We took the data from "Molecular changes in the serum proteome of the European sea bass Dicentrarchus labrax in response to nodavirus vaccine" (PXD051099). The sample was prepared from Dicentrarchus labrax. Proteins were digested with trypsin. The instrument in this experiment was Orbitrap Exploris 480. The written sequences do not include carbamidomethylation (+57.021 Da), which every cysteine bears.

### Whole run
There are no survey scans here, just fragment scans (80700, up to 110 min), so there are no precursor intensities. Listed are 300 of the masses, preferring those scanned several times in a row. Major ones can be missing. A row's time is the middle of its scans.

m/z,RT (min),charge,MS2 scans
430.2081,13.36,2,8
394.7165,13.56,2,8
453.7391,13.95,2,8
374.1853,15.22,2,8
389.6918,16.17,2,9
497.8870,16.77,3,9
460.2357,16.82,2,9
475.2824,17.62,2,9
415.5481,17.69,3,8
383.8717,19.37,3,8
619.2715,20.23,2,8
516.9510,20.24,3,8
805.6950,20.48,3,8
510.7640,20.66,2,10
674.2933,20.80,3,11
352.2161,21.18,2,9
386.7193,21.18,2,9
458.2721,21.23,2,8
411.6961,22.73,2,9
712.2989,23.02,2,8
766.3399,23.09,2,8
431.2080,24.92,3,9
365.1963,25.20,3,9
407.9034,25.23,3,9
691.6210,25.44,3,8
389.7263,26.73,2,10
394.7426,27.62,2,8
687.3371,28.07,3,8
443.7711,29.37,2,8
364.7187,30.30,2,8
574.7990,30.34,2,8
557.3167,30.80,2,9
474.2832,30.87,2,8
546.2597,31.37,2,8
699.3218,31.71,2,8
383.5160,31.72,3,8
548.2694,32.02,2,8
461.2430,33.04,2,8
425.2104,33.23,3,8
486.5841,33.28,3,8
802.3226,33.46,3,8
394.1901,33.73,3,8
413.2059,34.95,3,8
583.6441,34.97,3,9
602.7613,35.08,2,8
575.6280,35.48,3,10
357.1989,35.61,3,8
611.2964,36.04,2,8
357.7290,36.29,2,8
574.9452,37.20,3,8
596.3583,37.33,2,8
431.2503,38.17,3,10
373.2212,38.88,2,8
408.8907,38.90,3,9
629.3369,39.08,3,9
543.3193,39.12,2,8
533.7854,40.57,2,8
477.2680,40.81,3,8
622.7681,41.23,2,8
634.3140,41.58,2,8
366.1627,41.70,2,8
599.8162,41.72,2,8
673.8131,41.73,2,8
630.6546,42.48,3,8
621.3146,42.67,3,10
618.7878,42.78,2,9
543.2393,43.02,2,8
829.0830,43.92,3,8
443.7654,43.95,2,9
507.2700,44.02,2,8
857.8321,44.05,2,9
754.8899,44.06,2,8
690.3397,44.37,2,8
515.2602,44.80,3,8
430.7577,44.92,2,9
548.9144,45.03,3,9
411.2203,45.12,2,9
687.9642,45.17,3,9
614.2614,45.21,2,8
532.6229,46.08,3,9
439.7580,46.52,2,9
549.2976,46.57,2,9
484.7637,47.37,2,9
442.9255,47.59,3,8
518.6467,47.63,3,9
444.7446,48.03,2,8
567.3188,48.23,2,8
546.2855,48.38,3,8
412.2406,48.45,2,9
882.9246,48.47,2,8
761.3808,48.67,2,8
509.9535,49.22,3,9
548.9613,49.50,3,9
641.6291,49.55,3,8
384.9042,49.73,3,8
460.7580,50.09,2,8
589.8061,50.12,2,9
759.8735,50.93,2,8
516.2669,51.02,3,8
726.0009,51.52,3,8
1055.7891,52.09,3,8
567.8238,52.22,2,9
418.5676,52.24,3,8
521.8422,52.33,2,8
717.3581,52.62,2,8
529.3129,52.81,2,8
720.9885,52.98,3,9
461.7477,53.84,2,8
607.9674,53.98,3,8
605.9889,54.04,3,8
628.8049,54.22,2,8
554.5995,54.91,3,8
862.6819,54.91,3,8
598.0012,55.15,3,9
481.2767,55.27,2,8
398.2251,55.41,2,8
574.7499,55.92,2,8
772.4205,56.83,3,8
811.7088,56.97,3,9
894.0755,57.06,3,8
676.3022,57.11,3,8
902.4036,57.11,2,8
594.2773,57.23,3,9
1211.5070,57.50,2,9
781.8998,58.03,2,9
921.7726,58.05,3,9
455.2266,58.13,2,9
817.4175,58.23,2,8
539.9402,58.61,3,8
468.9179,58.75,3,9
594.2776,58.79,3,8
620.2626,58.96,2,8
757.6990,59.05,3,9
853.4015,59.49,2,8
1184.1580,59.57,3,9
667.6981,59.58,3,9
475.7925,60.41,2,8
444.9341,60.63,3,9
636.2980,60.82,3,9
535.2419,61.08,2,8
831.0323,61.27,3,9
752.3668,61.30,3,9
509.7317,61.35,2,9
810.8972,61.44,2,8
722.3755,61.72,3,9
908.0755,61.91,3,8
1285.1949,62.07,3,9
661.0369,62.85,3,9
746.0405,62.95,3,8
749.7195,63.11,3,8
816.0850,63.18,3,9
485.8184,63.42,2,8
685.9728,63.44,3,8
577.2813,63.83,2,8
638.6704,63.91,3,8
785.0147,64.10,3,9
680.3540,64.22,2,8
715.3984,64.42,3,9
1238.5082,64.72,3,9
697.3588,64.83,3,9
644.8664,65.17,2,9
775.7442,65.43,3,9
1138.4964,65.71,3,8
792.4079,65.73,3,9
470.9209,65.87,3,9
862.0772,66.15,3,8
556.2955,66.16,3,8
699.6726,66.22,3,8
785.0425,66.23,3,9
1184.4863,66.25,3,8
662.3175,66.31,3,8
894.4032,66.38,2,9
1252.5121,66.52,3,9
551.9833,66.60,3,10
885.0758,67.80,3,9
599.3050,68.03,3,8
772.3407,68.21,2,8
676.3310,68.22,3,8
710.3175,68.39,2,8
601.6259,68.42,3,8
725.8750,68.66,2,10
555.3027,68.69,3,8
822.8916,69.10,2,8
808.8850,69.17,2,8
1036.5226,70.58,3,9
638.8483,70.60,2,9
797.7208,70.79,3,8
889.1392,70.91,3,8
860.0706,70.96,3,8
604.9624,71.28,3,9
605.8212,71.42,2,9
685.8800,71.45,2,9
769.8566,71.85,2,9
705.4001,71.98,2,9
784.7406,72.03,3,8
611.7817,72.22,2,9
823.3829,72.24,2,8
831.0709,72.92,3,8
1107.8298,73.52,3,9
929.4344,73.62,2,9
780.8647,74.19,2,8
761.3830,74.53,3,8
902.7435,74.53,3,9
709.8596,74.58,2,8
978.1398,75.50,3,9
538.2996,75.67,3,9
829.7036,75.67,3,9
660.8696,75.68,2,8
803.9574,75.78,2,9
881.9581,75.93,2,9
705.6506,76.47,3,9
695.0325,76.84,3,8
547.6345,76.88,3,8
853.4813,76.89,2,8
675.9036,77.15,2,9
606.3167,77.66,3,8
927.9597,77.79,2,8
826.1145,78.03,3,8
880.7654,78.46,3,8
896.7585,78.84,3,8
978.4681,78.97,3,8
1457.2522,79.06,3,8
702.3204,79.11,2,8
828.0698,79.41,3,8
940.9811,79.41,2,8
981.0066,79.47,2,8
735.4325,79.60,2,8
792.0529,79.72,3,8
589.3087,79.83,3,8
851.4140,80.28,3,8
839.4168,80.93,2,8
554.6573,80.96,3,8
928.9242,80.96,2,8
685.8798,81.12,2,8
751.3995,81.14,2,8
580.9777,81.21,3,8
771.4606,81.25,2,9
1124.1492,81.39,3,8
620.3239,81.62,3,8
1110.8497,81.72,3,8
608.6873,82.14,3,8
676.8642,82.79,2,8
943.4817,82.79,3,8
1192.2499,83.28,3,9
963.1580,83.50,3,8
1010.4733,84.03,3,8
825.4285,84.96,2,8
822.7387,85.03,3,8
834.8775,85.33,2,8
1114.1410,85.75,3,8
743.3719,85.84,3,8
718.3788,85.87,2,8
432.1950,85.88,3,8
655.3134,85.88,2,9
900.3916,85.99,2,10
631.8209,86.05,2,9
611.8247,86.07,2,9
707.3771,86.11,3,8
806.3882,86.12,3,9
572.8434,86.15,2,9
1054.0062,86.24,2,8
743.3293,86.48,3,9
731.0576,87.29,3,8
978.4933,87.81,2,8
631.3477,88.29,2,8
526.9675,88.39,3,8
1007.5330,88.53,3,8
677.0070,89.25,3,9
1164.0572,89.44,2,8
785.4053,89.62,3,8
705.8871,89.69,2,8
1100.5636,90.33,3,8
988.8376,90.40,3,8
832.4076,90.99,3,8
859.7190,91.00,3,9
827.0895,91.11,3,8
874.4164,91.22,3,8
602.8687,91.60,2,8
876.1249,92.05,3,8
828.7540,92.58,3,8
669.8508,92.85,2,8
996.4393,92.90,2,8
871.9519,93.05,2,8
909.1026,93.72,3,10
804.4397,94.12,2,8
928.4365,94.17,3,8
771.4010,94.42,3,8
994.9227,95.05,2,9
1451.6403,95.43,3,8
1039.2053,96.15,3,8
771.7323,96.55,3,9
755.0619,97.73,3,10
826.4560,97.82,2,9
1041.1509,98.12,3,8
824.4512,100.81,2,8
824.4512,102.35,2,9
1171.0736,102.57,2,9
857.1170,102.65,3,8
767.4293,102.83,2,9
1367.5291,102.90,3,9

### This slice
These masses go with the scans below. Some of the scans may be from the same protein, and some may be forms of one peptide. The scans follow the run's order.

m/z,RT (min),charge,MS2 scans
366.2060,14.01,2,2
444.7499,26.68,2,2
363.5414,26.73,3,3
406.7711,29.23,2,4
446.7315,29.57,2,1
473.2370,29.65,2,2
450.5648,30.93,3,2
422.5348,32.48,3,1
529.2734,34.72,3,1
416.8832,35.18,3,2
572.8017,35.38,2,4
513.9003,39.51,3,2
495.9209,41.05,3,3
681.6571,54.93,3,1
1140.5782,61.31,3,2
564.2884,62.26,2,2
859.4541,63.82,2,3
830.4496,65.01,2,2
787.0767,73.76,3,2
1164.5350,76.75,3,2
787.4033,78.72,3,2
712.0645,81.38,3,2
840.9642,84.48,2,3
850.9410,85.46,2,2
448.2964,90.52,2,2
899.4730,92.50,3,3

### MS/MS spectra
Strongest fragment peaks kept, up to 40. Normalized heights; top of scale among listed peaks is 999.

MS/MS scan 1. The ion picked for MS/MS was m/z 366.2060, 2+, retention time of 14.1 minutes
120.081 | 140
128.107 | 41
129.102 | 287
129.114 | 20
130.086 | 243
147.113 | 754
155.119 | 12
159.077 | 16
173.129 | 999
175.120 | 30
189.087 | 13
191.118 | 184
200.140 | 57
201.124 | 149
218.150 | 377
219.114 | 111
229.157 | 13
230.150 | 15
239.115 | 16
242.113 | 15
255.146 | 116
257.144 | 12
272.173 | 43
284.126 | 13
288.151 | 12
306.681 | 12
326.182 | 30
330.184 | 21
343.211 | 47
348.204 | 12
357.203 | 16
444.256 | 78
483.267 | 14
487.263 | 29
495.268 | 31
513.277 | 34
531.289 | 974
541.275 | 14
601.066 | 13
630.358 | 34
Putative peptide: TVSTAPR (very high)
Peak labels: a2 (173.13), y5 (531.29), b2 (201.12), y2-NH3 (255.15), y4 (444.26), y3 (343.21), y2 (272.17), y6 (630.36), y5-H2O (513.28), y3-NH3 (326.18), y1 (175.12), Imm-R (129.11), precursor-H2O++ (357.20), int(ST) (189.09), y6-H2O++ (306.68), b3 (288.15), y5-H2O++ (257.14)

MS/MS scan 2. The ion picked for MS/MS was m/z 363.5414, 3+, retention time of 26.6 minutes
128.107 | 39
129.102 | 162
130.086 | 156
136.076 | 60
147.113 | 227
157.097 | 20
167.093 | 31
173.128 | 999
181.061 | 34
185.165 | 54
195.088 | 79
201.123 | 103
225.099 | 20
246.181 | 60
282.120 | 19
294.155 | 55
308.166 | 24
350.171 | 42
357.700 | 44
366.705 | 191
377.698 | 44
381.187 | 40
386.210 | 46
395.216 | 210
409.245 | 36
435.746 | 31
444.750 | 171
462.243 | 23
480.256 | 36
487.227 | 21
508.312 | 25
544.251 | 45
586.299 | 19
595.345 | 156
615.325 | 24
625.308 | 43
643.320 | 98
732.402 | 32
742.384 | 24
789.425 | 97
Putative peptide: SLVGHSVYVK (very high)
Peak labels: a2 (173.13), y1 (147.11), y7++ (395.22), y6++ (366.71), y8++ (444.75), y1-H2O (129.10), y1-NH3 (130.09), y5 (595.35), b2 (201.12), y7 (789.43), int(GH) (195.09), Imm-Y (136.08), y2 (246.18), int(VGH) (294.16), y7-H2O++ (386.21), y6-H2O++ (357.70), int(SVY) (350.17), int(VGHS) (381.19), y3 (409.25), y6 (732.40), int(GH-CO) (167.09), y8-H2O++ (435.75), y4 (508.31), int(HSVY) (487.23), int(HS) (225.10), int(VG) (157.10), int(GHS) (282.12)

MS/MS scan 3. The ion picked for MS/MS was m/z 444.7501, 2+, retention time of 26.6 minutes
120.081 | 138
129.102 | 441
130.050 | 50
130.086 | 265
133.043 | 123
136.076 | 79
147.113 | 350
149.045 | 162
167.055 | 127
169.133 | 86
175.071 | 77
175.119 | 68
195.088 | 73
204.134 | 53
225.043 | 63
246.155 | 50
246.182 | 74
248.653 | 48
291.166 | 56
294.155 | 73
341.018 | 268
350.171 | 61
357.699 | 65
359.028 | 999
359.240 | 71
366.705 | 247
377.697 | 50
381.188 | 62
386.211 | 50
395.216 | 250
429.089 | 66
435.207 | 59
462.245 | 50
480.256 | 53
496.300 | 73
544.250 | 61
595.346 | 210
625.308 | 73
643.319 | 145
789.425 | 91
Against scan 2, this peptide measures about 200.12 Da lighter. Recurring here: scan 2's y1, y2, y5, y6++, y7 and y7++.
Putative peptide: VGHSVYVK (very high)
Peak labels: a2 (129.10), y1 (147.11), y1-NH3 (130.09), y7++ (395.22), y6++ (366.71), y5 (595.35), b6 (643.32), y7 (789.43), Imm-Y (136.08), y2 (246.18), b3 (294.16), int(GH) (195.09), b6-H2O (625.31), y6-H2O++ (357.70), b4 (381.19), int(SVY) (350.17), b5 (480.26), y7-H2O++ (386.21), b5-H2O (462.25)

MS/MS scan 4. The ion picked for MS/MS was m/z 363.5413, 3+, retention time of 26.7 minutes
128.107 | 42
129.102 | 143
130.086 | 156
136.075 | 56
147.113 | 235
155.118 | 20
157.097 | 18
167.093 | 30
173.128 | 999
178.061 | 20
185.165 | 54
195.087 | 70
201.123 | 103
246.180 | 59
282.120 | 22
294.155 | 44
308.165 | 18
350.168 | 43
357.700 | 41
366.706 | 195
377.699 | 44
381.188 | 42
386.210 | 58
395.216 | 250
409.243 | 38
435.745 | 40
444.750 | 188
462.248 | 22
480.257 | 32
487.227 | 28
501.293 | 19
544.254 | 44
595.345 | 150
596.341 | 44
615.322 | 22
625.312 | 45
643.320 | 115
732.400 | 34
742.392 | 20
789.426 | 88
The same precursor as scan 2 and at about the same time. Recurring here: scan 2's y2, y3, y5, y6, y6++, y7, y7++ and y8++.
Putative peptide: SLVGHSVYVK (very high)
Peak labels: a2 (173.13), y7++ (395.22), y1 (147.11), y6++ (366.71), y8++ (444.75), y1-NH3 (130.09), y5 (595.35), y1-H2O (129.10), b2 (201.12), y7 (789.43), int(GH) (195.09), y2 (246.18), y7-H2O++ (386.21), Imm-Y (136.08), int(VGH) (294.16), int(SVY) (350.17), int(VGHS) (381.19), y6-H2O++ (357.70), y8-H2O++ (435.75), y3 (409.24), y6 (732.40), int(GH-CO) (167.09), int(HSVY) (487.23), int(GHS) (282.12), y9++ (501.29), int(VG) (157.10)

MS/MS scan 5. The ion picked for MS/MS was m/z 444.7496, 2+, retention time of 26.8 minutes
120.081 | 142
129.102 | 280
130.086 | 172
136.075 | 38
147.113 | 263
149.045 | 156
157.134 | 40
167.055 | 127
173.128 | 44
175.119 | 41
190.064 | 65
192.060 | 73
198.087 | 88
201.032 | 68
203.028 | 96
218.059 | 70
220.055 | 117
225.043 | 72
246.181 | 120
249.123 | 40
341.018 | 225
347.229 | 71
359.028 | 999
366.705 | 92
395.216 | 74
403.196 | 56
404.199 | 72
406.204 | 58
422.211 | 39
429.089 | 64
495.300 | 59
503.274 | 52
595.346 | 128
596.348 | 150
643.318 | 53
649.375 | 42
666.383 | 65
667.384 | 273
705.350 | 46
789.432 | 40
Same precursor as scan 3 and at about the same time. Shared peaks include that scan's b6, y1, y2, y5, y6++, y7 and y7++.
Putative peptide: VGHSVYVK (very high)
Peak labels: a2 (129.10), y1 (147.11), y1-NH3 (130.09), y5 (595.35), y2 (246.18), y6++ (366.71), y7++ (395.22), b6 (643.32), y7 (789.43), Imm-Y (136.08)

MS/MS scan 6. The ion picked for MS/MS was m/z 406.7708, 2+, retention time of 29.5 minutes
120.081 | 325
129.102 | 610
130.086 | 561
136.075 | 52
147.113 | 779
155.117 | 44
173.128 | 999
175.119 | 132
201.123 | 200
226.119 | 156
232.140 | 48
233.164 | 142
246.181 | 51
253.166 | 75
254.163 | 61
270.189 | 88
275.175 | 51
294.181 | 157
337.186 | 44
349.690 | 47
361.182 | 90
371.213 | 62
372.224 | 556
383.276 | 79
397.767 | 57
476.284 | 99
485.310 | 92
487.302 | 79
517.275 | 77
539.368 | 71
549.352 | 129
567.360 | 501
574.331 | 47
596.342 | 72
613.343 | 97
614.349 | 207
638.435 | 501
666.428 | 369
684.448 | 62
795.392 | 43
Putative peptide: IRLPSVK (high)
Peak labels: y1 (147.11), y1-H2O (129.10), y1-NH3 (130.09), b5 (567.36), a6 (638.44), b6 (666.43), b5-H2O (549.35), b2 (270.19), b3 (383.28), b2-NH3 (253.17), a5 (539.37), precursor-H2O++ (397.77), y2 (246.18), b5-H2O++ (275.18)

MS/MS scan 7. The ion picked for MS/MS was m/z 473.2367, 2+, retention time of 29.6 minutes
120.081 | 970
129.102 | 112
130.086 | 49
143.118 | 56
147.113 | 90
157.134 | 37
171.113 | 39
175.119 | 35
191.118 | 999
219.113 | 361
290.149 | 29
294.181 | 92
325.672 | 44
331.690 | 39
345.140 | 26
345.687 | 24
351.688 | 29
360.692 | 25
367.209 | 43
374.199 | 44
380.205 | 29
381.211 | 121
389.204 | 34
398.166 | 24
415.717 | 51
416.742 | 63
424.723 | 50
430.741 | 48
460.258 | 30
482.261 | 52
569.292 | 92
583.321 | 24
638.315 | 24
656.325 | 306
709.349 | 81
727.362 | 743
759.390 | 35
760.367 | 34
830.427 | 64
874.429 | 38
Putative peptide: AFASSTSFK (very high)
Peak labels: a2 (191.12), Imm-F (120.08), y7 (727.36), b2 (219.11), y6 (656.33), y3 (381.21), y1-H2O (129.10), y5 (569.29), y2 (294.18), y1 (147.11), y7-H2O (709.35), y4 (482.26), y1-NH3 (130.09), y8 (874.43), b3 (290.15), y6-H2O (638.32)

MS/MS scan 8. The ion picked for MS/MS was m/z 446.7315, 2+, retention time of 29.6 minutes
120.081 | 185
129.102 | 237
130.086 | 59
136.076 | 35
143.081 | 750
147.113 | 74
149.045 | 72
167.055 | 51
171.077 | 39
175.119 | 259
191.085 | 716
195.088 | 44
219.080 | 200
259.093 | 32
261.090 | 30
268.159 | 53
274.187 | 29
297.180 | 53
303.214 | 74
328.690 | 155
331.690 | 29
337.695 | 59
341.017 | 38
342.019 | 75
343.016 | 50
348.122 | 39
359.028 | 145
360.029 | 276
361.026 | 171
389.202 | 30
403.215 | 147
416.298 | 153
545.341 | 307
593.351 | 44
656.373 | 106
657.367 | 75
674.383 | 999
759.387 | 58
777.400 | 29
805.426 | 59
Putative peptide: SMEELKR (very high)
Peak labels: y5 (674.38), a2 (191.09), y4 (545.34), y1 (175.12), b2 (219.08), y5-H2O++ (328.69), y3 (416.30), y6++ (403.22), y5-H2O (656.37), y2 (303.21), y6 (805.43), y5++ (337.70), b3 (348.12), int(EE) (259.09), int(ME) (261.09)

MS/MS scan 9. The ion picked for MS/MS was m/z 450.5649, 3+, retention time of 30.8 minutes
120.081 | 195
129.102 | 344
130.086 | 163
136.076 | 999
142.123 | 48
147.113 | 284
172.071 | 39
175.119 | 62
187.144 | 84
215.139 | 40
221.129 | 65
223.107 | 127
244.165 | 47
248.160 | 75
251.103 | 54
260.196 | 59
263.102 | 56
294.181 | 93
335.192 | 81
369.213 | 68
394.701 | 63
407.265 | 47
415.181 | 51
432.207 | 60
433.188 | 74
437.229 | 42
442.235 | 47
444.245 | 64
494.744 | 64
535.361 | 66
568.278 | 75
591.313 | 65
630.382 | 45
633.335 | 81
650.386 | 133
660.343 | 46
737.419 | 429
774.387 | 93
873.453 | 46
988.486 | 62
Putative peptide: unknown

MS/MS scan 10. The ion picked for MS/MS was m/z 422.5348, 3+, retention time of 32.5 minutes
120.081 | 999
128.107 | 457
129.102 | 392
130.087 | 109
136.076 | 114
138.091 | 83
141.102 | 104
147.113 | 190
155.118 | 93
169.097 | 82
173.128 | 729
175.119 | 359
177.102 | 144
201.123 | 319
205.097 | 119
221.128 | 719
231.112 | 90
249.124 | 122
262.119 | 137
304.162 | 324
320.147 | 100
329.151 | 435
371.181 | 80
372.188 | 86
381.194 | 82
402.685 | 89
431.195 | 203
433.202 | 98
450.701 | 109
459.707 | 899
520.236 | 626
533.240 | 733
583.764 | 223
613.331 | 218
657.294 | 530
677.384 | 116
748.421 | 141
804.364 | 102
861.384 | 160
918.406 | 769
Putative peptide: VTFGGFHSEER (very high)
Peak labels: Imm-F (120.08), y8++ (459.71), y8 (918.41), y9++ (533.24), a2 (173.13), int(TF-CO) (221.13), y4 (520.24), y5 (657.29), y5++ (329.15), y1 (175.12), y2 (304.16), b2 (201.12), y10++ (583.76), y7++ (431.20), y7 (861.38), int(FG-CO) (177.10), int(FGG) (262.12), int(TF) (249.12), int(FG) (205.10), y8-H2O++ (450.70), y6 (804.36), y5-H2O++ (320.15), y3 (433.20), int(TF-H2O) (231.11), y6++ (402.69)

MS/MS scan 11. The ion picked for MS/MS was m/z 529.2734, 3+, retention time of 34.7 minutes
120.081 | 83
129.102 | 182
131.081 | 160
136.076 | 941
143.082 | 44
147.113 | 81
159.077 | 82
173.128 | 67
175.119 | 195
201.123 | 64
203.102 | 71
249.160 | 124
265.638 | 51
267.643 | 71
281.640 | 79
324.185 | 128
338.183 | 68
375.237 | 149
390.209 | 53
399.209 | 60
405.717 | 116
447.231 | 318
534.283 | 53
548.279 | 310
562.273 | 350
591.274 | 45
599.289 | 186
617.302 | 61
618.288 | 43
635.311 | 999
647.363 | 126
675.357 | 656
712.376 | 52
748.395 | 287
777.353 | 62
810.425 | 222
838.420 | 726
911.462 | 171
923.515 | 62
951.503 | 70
Putative peptide: QRNYLYISTGTNR (very high)
Peak labels: y6 (635.31), Imm-Y (136.08), b6 (838.42), b5 (675.36), b4 (562.27), y4 (447.23), y5 (548.28), y7 (748.40), a6 (810.43), y1 (175.12), y8 (911.46), int(TG-CO) (131.08), a5 (647.36), int(TG) (159.08), b4++ (281.64), b7 (951.50), b5++ (338.18), int(IS-CO) (173.13), int(IS) (201.12), a7 (923.52), y6-H2O (617.30), b3 (399.21), y3 (390.21), y5-H2O++ (265.64), y6-NH3 (618.29)

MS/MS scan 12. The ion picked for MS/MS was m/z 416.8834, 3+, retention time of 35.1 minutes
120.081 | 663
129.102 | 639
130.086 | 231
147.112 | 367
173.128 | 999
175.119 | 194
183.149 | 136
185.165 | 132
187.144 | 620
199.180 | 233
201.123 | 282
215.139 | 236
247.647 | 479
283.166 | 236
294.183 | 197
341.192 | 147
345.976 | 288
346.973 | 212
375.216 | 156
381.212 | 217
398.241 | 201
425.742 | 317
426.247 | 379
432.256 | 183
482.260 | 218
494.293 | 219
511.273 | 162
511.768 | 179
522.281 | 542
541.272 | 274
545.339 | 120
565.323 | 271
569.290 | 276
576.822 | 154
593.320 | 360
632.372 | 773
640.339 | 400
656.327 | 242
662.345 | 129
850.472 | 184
Against scan 7, this peptide measures about 303.17 Da heavier. The peaks in common include scan 7's y1, y2, y3, y4, y5 and y6. Moved by the same mass: that scan's b2 to 522.28 (b4 here), b3 to 593.32 (b5 here).
Putative peptide: FRAFASSTSFK (very high)
Peak labels: Imm-F (120.08), y1-H2O (129.10), b4 (522.28), y1 (147.11), b5 (593.32), y5 (569.29), a5 (565.32), y6 (656.33), y1-NH3 (130.09), y4 (482.26), y3 (381.21), y2 (294.18), b3 (375.22), b6-H2O (662.35)

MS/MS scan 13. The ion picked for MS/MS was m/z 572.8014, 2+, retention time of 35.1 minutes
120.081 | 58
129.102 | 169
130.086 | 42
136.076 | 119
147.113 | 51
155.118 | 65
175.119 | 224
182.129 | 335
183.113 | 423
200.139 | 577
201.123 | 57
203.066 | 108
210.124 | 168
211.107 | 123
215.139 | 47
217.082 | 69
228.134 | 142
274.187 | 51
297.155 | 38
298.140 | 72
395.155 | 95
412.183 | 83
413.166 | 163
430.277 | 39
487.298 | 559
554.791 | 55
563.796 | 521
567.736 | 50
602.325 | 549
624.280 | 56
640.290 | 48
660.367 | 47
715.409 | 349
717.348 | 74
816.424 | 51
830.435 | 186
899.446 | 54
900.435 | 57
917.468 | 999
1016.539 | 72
Putative peptide: QVSDLDGGVVR (very high)
Peak labels: y9 (917.47), a2 (200.14), y5 (487.30), y6 (602.33), precursor-H2O++ (563.80), y7 (715.41), y1 (175.12), y8 (830.44), b2-H2O (210.12), b4-NH3 (413.17), b2 (228.13), b2-NH3 (211.11), int(SD) (203.07), b4-H2O (412.18), b3-NH3 (298.14), y10 (1016.54), y9-NH3 (900.44), y2 (274.19), b6-H2O (640.29), y4 (430.28), b3-H2O (297.16)

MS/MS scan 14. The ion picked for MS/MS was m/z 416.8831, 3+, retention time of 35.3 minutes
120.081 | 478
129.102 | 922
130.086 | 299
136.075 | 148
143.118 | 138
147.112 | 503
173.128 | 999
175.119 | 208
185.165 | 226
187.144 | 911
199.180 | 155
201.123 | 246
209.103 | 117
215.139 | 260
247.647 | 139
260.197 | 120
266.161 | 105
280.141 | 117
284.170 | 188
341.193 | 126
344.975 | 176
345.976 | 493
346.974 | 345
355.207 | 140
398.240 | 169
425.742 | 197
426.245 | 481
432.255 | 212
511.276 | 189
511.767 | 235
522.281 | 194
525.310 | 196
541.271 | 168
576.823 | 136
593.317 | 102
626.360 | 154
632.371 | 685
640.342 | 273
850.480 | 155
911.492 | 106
The same precursor as scan 12 and at about the same time. The peaks in common include scan 12's b4, b5 and y1.
Putative peptide: FRAFASSTSFK (high)
Peak labels: y1-H2O (129.10), y1 (147.11), Imm-F (120.08), y1-NH3 (130.09), b4 (522.28), b5 (593.32)

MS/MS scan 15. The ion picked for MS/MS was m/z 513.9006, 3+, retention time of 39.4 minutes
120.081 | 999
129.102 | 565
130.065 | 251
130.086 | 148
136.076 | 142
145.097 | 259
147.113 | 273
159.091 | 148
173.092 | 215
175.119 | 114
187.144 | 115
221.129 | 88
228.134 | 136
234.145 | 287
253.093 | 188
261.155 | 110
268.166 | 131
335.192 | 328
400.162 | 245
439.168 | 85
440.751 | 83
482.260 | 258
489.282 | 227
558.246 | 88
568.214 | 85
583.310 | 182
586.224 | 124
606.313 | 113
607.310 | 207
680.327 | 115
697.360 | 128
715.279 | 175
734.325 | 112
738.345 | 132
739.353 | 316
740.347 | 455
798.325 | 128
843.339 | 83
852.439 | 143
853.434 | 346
Putative peptide: FDHWEQNTFTSK (very high)
Peak labels: Imm-F (120.08), y1-H2O (129.10), y3 (335.19), y2 (234.15), y1 (147.11), y4 (482.26), b3 (400.16), int(DH) (253.09), y5 (583.31), b5 (715.28), Imm-W (159.09), y1-NH3 (130.09), y6 (697.36), y6-NH3 (680.33), int(DHWE) (568.21), b6 (843.34)

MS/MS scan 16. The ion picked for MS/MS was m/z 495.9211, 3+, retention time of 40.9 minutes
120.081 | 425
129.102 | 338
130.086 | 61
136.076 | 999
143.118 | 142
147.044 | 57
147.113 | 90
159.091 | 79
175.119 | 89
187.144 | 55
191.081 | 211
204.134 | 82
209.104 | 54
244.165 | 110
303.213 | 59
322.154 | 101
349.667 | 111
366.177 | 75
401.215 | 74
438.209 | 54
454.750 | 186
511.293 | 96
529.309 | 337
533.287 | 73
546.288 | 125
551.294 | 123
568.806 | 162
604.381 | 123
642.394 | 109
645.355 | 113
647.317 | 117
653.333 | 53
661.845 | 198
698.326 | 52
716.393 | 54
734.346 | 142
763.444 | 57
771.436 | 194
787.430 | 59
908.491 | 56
Putative peptide: YWDLHEIPERK (very high)
Peak labels: Imm-Y (136.08), y1-H2O (129.10), y4 (529.31), y10++ (661.85), y6 (771.44), y7++ (454.75), y9++ (568.81), y5 (642.39), a2 (322.15), y8++ (511.29), y1 (147.11), Imm-W (159.09), int(DLH) (366.18), y1-NH3 (130.09), y2 (303.21), y7 (908.49), y10-NH3++ (653.33)
Another precursor seems to contribute: AHGATIM(+15.99)AAVGDAVGK [z=3] - y2 (204.13), b2 (209.10), b5 (438.21), y6 (546.29), b6 (551.29), y7 (645.36), b7 (698.33), y8 (716.39), y9 (787.43)

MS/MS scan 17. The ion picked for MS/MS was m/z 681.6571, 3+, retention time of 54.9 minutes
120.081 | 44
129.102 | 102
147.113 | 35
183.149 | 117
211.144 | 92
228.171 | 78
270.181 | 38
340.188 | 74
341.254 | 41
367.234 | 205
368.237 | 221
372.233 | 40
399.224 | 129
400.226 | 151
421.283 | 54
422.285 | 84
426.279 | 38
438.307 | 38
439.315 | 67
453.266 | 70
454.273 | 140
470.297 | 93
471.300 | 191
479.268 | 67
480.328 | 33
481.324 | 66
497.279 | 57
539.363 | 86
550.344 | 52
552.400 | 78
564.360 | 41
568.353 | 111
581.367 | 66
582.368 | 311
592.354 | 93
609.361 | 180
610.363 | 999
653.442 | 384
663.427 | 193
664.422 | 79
Putative peptide: FDHWEQNTFTSKFEVK (low)
Peak labels: y1-H2O (129.10), y2-H2O (228.17), Imm-F (120.08), y1 (147.11)

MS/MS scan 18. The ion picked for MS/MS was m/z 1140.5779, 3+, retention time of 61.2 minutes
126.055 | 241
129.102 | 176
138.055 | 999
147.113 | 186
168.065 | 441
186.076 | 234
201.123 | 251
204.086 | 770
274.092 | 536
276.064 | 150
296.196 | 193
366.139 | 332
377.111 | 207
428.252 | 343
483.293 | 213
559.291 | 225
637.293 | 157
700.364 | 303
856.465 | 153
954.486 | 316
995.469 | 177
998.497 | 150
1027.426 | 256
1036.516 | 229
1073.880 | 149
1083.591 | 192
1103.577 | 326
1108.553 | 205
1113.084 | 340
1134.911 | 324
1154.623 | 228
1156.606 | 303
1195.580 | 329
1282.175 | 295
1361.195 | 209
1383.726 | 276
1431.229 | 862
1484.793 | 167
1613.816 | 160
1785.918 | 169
Putative peptide: VTINMPSDHLSPQTITAETTQANLRPEQQAK (very high)
Peak labels: y26++ (1431.23), b4 (428.25), y20++ (1113.08), b11 (1195.58), precursor-NH3+++ (1134.91), y6 (700.36), y21++ (1156.61), y12 (1383.73), b2 (201.12), y10 (1154.62), b5 (559.29), b10 (1108.55), b3-H2O (296.20), y9 (1083.59), y1 (147.11), b9 (995.47), y1-H2O (129.10), y16 (1785.92), y13 (1484.79), y14 (1613.82), int(PSDHLS) (637.29), y7 (856.47), y29+++ (1073.88)

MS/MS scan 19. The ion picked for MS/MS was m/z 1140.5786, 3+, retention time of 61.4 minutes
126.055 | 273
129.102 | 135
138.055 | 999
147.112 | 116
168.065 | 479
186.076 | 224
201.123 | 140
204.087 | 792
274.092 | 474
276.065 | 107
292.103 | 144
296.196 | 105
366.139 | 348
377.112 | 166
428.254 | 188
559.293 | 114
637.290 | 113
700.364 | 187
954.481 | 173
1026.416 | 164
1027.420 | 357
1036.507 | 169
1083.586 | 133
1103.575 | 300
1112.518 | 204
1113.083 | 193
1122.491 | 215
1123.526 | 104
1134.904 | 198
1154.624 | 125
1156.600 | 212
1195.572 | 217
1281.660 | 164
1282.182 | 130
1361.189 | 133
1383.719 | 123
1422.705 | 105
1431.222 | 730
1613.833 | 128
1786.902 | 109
The same precursor as scan 18 and at about the same time. Shared peaks include scan 18's y6, y9, y10, y12, y14, y20++, y21++ and y26++.
Putative peptide: VTINMPSDHLSPQTITAETTQANLRPEQQAK (high)
Peak labels: y26++ (1431.22), b11 (1195.57), y21++ (1156.60), precursor-NH3+++ (1134.90), y20++ (1113.08), b4 (428.25), y6 (700.36), y23++ (1281.66), b2 (201.12), y1-H2O (129.10), y9 (1083.59), y14 (1613.83), y10 (1154.62), y12 (1383.72), y1 (147.11), b5 (559.29), int(PSDHLS) (637.29), b3-H2O (296.20), y26-NH3++ (1422.71)

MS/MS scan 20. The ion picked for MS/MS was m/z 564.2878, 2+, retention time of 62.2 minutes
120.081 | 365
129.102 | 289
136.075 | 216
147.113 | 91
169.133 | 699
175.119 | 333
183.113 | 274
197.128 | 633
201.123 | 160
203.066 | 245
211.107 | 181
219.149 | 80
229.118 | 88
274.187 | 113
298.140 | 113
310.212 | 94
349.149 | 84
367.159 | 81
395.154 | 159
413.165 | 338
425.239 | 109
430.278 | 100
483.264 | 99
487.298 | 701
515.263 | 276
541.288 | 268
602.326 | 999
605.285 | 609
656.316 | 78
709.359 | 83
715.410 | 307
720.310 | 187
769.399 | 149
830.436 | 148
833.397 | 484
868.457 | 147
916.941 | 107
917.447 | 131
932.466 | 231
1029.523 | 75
Against scan 13, the neutral mass is about 17.03 Da lighter. The peaks in common include that scan's y1, y2, y4, y5, y6, y7 and y8. Moved by the same mass: that scan's b2 to 211.11.
Putative peptide: (-17.03)-QVSDLDGGVVR (very high)
Peak labels: y6 (602.33), y5 (487.30), b4 (413.17), y1 (175.12), y7 (715.41), a2 (183.11), b2 (211.11), b4-H2O (395.15), y8 (830.44), y2 (274.19), b3 (298.14), y4 (430.28)
Another precursor seems to contribute: VPVLDPM(+15.99)WR [z=2] - b2 (197.13), y4 (605.29), y5 (720.31), y6 (833.40), y7 (932.47), y8 (1029.52)

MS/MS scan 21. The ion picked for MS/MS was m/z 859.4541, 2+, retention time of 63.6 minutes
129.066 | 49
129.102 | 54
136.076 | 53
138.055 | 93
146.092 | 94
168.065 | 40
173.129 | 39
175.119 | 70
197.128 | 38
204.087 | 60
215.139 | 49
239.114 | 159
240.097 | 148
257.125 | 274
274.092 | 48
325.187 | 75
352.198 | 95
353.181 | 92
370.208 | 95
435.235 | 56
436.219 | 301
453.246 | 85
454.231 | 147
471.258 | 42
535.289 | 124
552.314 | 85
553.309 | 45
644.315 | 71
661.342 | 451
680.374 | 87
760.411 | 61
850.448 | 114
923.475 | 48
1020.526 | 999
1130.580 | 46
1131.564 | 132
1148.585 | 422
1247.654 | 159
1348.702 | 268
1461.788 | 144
Putative peptide: QQITVQPYVPFNQR (very high)
Peak labels: y8 (1020.53), y5 (661.34), y9 (1148.59), b2 (257.13), y11 (1348.70), y10 (1247.65), b2-H2O (239.11), b2-NH3 (240.10), b4-NH3 (454.23), y12 (1461.79), y9-NH3 (1131.56), precursor-H2O++ (850.45), b3 (370.21), b3-H2O (352.20), b3-NH3 (353.18), b6-H2O (680.37), b5-H2O (552.31), b4-H2O (453.25), int(VQP) (325.19), y5-NH3 (644.32), y1 (175.12), y6 (760.41), Imm-Y (136.08), int(IT) (215.14), y7 (923.48), b4 (471.26), int(VP) (197.13)

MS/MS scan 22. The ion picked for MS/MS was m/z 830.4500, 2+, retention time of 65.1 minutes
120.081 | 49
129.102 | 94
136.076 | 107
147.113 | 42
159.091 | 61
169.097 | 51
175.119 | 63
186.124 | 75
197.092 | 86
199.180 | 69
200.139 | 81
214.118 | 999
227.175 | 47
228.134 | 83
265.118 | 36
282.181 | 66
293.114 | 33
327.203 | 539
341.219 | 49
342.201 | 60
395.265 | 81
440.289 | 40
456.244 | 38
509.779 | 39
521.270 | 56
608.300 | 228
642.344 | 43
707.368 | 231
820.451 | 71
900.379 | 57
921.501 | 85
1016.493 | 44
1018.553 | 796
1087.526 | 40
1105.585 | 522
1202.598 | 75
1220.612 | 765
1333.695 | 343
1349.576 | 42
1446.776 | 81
Putative peptide: VNLLDSPTIVSSGTTR (very high)
Peak labels: b2 (214.12), y10 (1018.55), y12 (1220.61), b3 (327.20), y11 (1105.59), y13 (1333.70), y7 (707.37), y6 (608.30), b2-NH3 (197.09), y9 (921.50), int(NL) (228.13), y14 (1446.78), int(NL-CO) (200.14), a2 (186.12), y12-H2O (1202.60), y8 (820.45), int(LL-CO) (199.18), y1 (175.12), int(LLD) (342.20), y5 (521.27), int(NLL) (341.22), int(LL) (227.18), b6 (642.34), b4 (440.29), y10++ (509.78), int(NLLD) (456.24)

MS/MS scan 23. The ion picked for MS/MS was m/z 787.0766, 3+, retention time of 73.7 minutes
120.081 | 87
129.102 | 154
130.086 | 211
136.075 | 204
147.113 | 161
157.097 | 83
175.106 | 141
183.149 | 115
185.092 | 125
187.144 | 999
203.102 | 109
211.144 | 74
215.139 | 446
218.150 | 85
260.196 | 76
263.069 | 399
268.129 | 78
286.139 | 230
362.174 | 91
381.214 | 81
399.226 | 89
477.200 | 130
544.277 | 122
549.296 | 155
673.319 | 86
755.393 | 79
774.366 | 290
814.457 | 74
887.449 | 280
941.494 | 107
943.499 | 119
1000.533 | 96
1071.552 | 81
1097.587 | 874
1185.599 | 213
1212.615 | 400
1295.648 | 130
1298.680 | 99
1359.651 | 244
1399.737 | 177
Putative peptide: TTTLLEDSVTLNQENGFHVLK (high)
Peak labels: b3-H2O (286.14), y10 (1185.60), y1-NH3 (130.09), y12 (1399.74), y1 (147.11), y1-H2O (129.10), a2 (175.11), b2-H2O (185.09), y8 (943.50), b2 (203.10), y11 (1298.68), b4-H2O (399.23), Imm-F (120.08), y9 (1071.55), y2 (260.20), y7 (814.46)
Another precursor seems to contribute: TLM(+15.99)DPIITEYYAK [z=2] - b2 (215.14), y2 (218.15), b3 (362.17), y3 (381.21), b4 (477.20), y4 (544.28), y5 (673.32), y6 (774.37), y7 (887.45), y8 (1000.53), y9 (1097.59), y10 (1212.62), y11 (1359.65)

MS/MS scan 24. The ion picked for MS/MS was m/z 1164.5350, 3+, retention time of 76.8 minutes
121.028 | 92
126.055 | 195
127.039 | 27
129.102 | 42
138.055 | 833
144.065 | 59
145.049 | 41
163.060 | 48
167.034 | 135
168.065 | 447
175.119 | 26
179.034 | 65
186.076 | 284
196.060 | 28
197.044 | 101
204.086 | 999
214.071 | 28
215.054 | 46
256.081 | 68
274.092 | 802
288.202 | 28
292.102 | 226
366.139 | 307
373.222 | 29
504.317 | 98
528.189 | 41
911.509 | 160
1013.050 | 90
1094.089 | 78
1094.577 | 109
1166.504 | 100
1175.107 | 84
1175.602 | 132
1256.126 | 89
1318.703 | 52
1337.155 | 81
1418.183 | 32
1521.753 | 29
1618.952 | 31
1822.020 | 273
Putative peptide: KYVLPAFN(+1872.65)VTLTPR (high)
Peak labels: oxonium HexNAc (204.09), oxonium HexNAc fragment (138.06), oxonium NeuAc-H2O (274.09), oxonium HexNAc-2H2O (168.07), oxonium HexHexNAc (366.14), oxonium HexNAc-H2O (186.08), Y1 (1822.02), oxonium NeuAc (292.10), Y1++ (911.51), Y4++ isotope (1175.60), b4 (504.32), Y2++ (1013.05), Y5++ (1256.13), Y4++ (1175.11), Y3++ (1094.09), oxonium HexNAc fragment (144.07), oxonium Hex2HexNAc (528.19), Y0 (1618.95), y3 (373.22), y1 (175.12)

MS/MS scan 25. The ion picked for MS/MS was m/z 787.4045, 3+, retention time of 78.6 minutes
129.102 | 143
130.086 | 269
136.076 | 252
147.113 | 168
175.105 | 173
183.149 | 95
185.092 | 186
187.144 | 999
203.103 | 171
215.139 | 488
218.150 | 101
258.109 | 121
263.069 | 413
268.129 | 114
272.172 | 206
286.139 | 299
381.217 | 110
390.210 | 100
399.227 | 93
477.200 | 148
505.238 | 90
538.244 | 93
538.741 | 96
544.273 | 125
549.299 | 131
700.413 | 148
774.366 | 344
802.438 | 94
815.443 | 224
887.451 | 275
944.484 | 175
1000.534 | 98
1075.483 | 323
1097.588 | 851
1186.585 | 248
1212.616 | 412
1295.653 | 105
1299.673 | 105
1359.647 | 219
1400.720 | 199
Against scan 23, this peptide measures about 0.98 Da heavier. Shared peaks include scan 23's b2 and y1. Shifted by that mass: that scan's y7 to 815.44, y8 to 944.48, y10 to 1186.59, y11 to 1299.67, y12 to 1400.72.
Putative peptide: TTTLLEDSVTLNQEN(+0.98)GFHVLK (high)
Peak labels: b3-H2O (286.14), y1-NH3 (130.09), y10 (1186.59), y7 (815.44), y12 (1400.72), b2-H2O (185.09), y8 (944.48), a2 (175.11), b2 (203.10), y1 (147.11), y6 (700.41), y1-H2O (129.10), y11 (1299.67), b4-H2O (399.23)

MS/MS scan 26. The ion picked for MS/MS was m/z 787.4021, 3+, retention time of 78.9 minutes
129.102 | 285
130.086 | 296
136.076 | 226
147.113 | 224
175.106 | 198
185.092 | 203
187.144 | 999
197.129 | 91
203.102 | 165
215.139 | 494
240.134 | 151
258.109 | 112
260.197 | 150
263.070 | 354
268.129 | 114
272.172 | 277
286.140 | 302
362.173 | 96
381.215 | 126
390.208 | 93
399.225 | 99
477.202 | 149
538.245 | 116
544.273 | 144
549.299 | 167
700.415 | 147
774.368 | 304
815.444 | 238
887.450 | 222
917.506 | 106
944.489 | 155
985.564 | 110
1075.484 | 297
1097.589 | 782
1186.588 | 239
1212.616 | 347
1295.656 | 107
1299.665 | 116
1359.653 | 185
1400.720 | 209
Same precursor as scan 25 and at about the same time. Shared peaks include that scan's b2, y1, y6, y7, y8, y10, y11 and y12.
Putative peptide: TTTLLEDSVTLNQEN(+0.98)GFHVLK (high)
Peak labels: b3-H2O (286.14), y1-NH3 (130.09), y1-H2O (129.10), y10 (1186.59), y7 (815.44), y1 (147.11), y12 (1400.72), b2-H2O (185.09), a2 (175.11), b2 (203.10), y8 (944.49), y2 (260.20), y6 (700.42), y11 (1299.67), b4-H2O (399.23)

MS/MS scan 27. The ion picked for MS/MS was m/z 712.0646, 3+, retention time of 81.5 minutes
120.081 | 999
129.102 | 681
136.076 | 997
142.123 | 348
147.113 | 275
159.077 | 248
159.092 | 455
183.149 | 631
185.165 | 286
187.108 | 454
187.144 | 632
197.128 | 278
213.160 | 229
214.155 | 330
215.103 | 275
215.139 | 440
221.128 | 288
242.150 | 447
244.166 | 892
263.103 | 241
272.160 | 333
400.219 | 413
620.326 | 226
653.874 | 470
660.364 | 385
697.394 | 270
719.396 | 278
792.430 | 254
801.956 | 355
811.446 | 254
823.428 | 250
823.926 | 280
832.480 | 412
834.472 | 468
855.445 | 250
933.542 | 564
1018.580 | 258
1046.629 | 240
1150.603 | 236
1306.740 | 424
Putative peptide: TGIQIVESPYIVSFKDIPK (very high)
Peak labels: Imm-F (120.08), Imm-Y (136.08), y2 (244.17), y1-H2O (129.10), y8 (933.54), y11++ (653.87), y7 (834.47), int(VS) (187.11), int(IQ) (242.15), y11 (1306.74), b4 (400.22), b3 (272.16), int(IQ-CO) (214.16), int(IV-CO) (185.17), y1 (147.11), y12++ (697.39), y14++ (811.45), b2 (159.08), y9 (1046.63), int(IV) (213.16)
Another precursor seems to contribute: EGGYSVIVSIGESK [z=2] - y6 (620.33), y7 (719.40), y8 (832.48), y10 (1018.58)

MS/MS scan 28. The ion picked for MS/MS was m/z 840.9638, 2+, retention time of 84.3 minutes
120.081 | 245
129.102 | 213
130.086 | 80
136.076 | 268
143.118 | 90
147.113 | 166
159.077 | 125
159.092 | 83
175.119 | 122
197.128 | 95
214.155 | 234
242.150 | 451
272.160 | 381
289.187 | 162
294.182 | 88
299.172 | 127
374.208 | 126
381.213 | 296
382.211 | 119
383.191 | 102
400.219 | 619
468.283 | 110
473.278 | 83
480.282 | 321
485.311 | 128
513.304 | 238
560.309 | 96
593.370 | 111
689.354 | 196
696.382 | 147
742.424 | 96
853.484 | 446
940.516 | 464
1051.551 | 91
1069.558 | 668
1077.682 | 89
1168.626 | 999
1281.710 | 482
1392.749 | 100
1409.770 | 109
Compared with scan 27, this peptide measures about 453.26 Da lighter. The peaks in common include that scan's b2, b3, b4 and y1. Moved by the same mass: scan 27's y7 to 381.21 (y3 here), y8 to 480.28 (y4 here), y9 to 593.37 (y5 here), y11 to 853.48 (y7 here).
Putative peptide: TGIQIVESPYIVSFK (very high)
Peak labels: y10 (1168.63), y9 (1069.56), b4 (400.22), y11 (1281.71), y8 (940.52), int(IQ) (242.15), y7 (853.48), b3 (272.16), y4 (480.28), y3 (381.21), Imm-Y (136.08), Imm-F (120.08), b5 (513.30), int(IQ-CO) (214.16), y1-H2O (129.10), y1 (147.11), y12-H2O++ (696.38), a5 (485.31), int(GIQ) (299.17), int(PYI) (374.21), b2 (159.08), b4-H2O (382.21), y5 (593.37), y12 (1409.77), b4-NH3 (383.19), y12-NH3 (1392.75), int(PYIVS) (560.31), y9-H2O (1051.55), y2 (294.18), int(PYIV) (473.28), y1-NH3 (130.09)

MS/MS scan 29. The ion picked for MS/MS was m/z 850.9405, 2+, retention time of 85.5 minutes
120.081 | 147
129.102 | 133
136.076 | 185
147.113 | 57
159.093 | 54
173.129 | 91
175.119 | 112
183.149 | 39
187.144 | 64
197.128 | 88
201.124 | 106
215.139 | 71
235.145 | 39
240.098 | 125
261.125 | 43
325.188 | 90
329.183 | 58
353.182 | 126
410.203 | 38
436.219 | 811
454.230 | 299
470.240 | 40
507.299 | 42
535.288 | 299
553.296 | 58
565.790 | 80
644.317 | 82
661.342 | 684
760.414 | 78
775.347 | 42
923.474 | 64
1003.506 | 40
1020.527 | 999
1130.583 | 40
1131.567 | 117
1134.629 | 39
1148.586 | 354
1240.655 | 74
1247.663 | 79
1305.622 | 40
Relative to scan 21, the neutral mass is about 17.03 Da lighter. Shared peaks include that scan's y1, y5, y6, y7, y8, y9 and y10. Moved by the same mass: scan 21's b2 to 240.10, b3 to 353.18, b4 to 454.23.
Putative peptide: (-17.03)-QQITVQPYVPFNQR (very high)
Peak labels: y8 (1020.53), b4-H2O (436.22), y5 (661.34), y9 (1148.59), b4 (454.23), b5-H2O (535.29), Imm-Y (136.08), Imm-F (120.08), b3 (353.18), b2 (240.10), y9-NH3 (1131.57), y1 (175.12), int(TV) (201.12), int(TV-CO) (173.13), a3 (325.19), int(VP) (197.13), y5-NH3 (644.32), y10 (1247.66), y6 (760.41), int(IT) (215.14), int(IT-CO) (187.14), y7 (923.47), int(TVQ) (329.18), b5 (553.30), int(PY) (261.13), y8-NH3 (1003.51)

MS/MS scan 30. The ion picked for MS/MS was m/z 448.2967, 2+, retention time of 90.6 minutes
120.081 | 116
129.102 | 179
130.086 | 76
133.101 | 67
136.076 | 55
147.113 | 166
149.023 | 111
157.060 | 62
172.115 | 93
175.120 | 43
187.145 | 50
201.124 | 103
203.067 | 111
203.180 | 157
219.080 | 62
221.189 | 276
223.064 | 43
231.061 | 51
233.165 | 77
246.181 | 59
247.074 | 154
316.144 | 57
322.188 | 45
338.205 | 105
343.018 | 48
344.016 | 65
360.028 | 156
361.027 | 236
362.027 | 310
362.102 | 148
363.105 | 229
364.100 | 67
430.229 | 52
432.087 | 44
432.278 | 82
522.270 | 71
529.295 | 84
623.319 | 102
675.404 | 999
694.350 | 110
Putative peptide: none found

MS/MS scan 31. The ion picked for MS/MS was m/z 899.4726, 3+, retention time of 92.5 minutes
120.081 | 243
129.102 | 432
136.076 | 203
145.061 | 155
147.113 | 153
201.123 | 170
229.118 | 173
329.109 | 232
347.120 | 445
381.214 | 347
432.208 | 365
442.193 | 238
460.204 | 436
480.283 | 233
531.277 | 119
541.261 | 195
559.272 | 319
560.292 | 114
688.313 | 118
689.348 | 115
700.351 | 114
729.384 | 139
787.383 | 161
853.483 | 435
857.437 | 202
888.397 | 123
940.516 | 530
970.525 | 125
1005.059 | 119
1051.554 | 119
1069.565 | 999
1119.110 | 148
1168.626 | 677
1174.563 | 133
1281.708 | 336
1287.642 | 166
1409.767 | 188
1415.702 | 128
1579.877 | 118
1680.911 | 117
Compared with scan 28, the neutral mass is about 1015.48 Da heavier. The peaks in common include scan 28's y3, y4, y7, y8, y9, y10, y11 and y12. Moved by the same mass: scan 28's b2 to 1174.56 (b12 here), b3 to 1287.64 (b13 here), b4 to 1415.70 (b14 here).
Putative peptide: SGSDLVEAEKTGIQIVESPYIVSFK (very high)
Peak labels: y9 (1069.57), y10 (1168.63), y8 (940.52), b4 (347.12), b5 (460.20), y7 (853.48), y1-H2O (129.10), a5 (432.21), y3 (381.21), y11 (1281.71), b6 (559.27), Imm-F (120.08), b5-H2O (442.19), y4 (480.28), b4-H2O (329.11), Imm-Y (136.08), b6-H2O (541.26), y12 (1409.77), int(DL) (229.12), int(DL-CO) (201.12), b13 (1287.64), b2 (145.06), y1 (147.11), y20++ (1119.11), b12 (1174.56), b14 (1415.70), b9 (888.40), y9-H2O (1051.55), y18++ (1005.06), a6 (531.28), b7 (688.31), y14 (1579.88), y15 (1680.91)

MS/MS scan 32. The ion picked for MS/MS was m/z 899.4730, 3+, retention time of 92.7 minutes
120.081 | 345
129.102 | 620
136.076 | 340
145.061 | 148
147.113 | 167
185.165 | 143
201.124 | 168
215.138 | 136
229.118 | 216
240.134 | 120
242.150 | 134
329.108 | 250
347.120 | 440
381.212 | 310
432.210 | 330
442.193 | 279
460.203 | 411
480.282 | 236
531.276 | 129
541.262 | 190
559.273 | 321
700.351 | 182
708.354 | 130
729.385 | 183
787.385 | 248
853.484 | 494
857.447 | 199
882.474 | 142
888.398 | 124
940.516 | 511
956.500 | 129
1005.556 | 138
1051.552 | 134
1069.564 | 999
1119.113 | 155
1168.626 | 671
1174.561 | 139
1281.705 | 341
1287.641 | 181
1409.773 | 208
Same precursor as scan 31 and at about the same time. Recurring here: that scan's y4, y7, y8, y9, y10, y11, y12 and y20++.
Putative peptide: SGSDLVEAEKTGIQIVESPYIVSFK (very high)
Peak labels: y9 (1069.56), y10 (1168.63), y1-H2O (129.10), y8 (940.52), y7 (853.48), b4 (347.12), b5 (460.20), Imm-F (120.08), y11 (1281.71), Imm-Y (136.08), a5 (432.21), b6 (559.27), y3 (381.21), b5-H2O (442.19), b4-H2O (329.11), y4 (480.28), int(DL) (229.12), y12 (1409.77), b6-H2O (541.26), b13 (1287.64), int(DL-CO) (201.12), y1 (147.11), y20++ (1119.11), b2 (145.06), b12 (1174.56), int(IQ) (242.15), y9-H2O (1051.55), b14++ (708.35), a6 (531.28), b9 (888.40)

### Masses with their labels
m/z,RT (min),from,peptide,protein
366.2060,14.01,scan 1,TVSTAPR,"Complement component c3b, tandem duplicate 1 (A0A8C4GSL5)"
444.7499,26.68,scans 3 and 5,VGHSVYVK,"Complement component c3b, tandem duplicate 1 (A0A8C4GSL5)"
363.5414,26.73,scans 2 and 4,SLVGHSVYVK,"Complement component c3b, tandem duplicate 1 (A0A8C4GSL5)"
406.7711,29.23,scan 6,IRLPSVK,"Complement component c3b, tandem duplicate 1 (A0A8C4GSL5)"
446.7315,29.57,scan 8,SMEELKR,"Complement component c3b, tandem duplicate 1 (A0A8C4GSL5)"
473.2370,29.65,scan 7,AFASSTSFK,"Complement component c3b, tandem duplicate 1 (A0A8C4GSL5)"
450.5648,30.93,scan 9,unassigned,-
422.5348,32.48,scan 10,VTFGGFHSEER,"Complement component c3b, tandem duplicate 1 (A0A8C4GSL5)"
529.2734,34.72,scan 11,QRNYLYISTGTNR,"Complement component c3b, tandem duplicate 1 (A0A8C4GSL5)"
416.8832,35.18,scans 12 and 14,FRAFASSTSFK,"Complement component c3b, tandem duplicate 1 (A0A8C4GSL5)"
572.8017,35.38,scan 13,QVSDLDGGVVR,"Complement component c3b, tandem duplicate 1 (A0A8C4GSL5)"
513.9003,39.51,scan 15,FDHWEQNTFTSK,"Complement component c3b, tandem duplicate 1 (A0A8C4GSL5)"
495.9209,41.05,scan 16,YWDLHEIPERK,"Complement component c3b, tandem duplicate 1 (A0A8C4GSL5)"
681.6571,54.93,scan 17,FDHWEQNTFTSKFEVK (uncertain),"Complement component c3b, tandem duplicate 1 (A0A8C4GSL5), if the peptide is right"
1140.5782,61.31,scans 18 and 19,VTINMPSDHLSPQTITAETTQANLRPEQQAK,"Complement component c3b, tandem duplicate 1 (A0A8C4GSL5)"
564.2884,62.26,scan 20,(-17.03)-QVSDLDGGVVR,"Complement component c3b, tandem duplicate 1 (A0A8C4GSL5)"
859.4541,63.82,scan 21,QQITVQPYVPFNQR,"Complement component c3b, tandem duplicate 1 (A0A8C4GSL5)"
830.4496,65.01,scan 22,VNLLDSPTIVSSGTTR,"Complement component c3b, tandem duplicate 1 (A0A8C4GSL5)"
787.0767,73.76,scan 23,TTTLLEDSVTLNQENGFHVLK,"Complement component c3b, tandem duplicate 1 (A0A8C4GSL5)"
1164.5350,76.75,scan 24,KYVLPAFN(+1872.65)VTLTPR,"Complement component c3b, tandem duplicate 1 (A0A8C4GSL5)"
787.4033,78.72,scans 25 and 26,TTTLLEDSVTLNQEN(+0.98)GFHVLK,"Complement component c3b, tandem duplicate 1 (A0A8C4GSL5)"
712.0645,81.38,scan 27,TGIQIVESPYIVSFKDIPK,"Complement component c3b, tandem duplicate 1 (A0A8C4GSL5)"
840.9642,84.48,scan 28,TGIQIVESPYIVSFK,"Complement component c3b, tandem duplicate 1 (A0A8C4GSL5)"
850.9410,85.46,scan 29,(-17.03)-QQITVQPYVPFNQR,"Complement component c3b, tandem duplicate 1 (A0A8C4GSL5)"
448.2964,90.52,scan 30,unassigned,-
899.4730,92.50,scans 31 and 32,SGSDLVEAEKTGIQIVESPYIVSFK,"Complement component c3b, tandem duplicate 1 (A0A8C4GSL5)"

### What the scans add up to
- Scans 1, 2, 3, 4, 5, 6, 7, 8, 10, 11, 12, 13, 14, 15, 16, 18, 19, 20, 21, 22, 23, 24, 25, 26, 27, 28, 29, 31 and 32: 20 peptides of Complement component c3b, tandem duplicate 1 (LOC127354096, A0A8C4GSL5). These scans cover residues 40-57, 97-117, 140-150, 178-188, 240-251, 256-269, 311-328, 330-336, 343-352, 359-387 and 416-489 of its 1784 residues. Scan 17 may belong here too.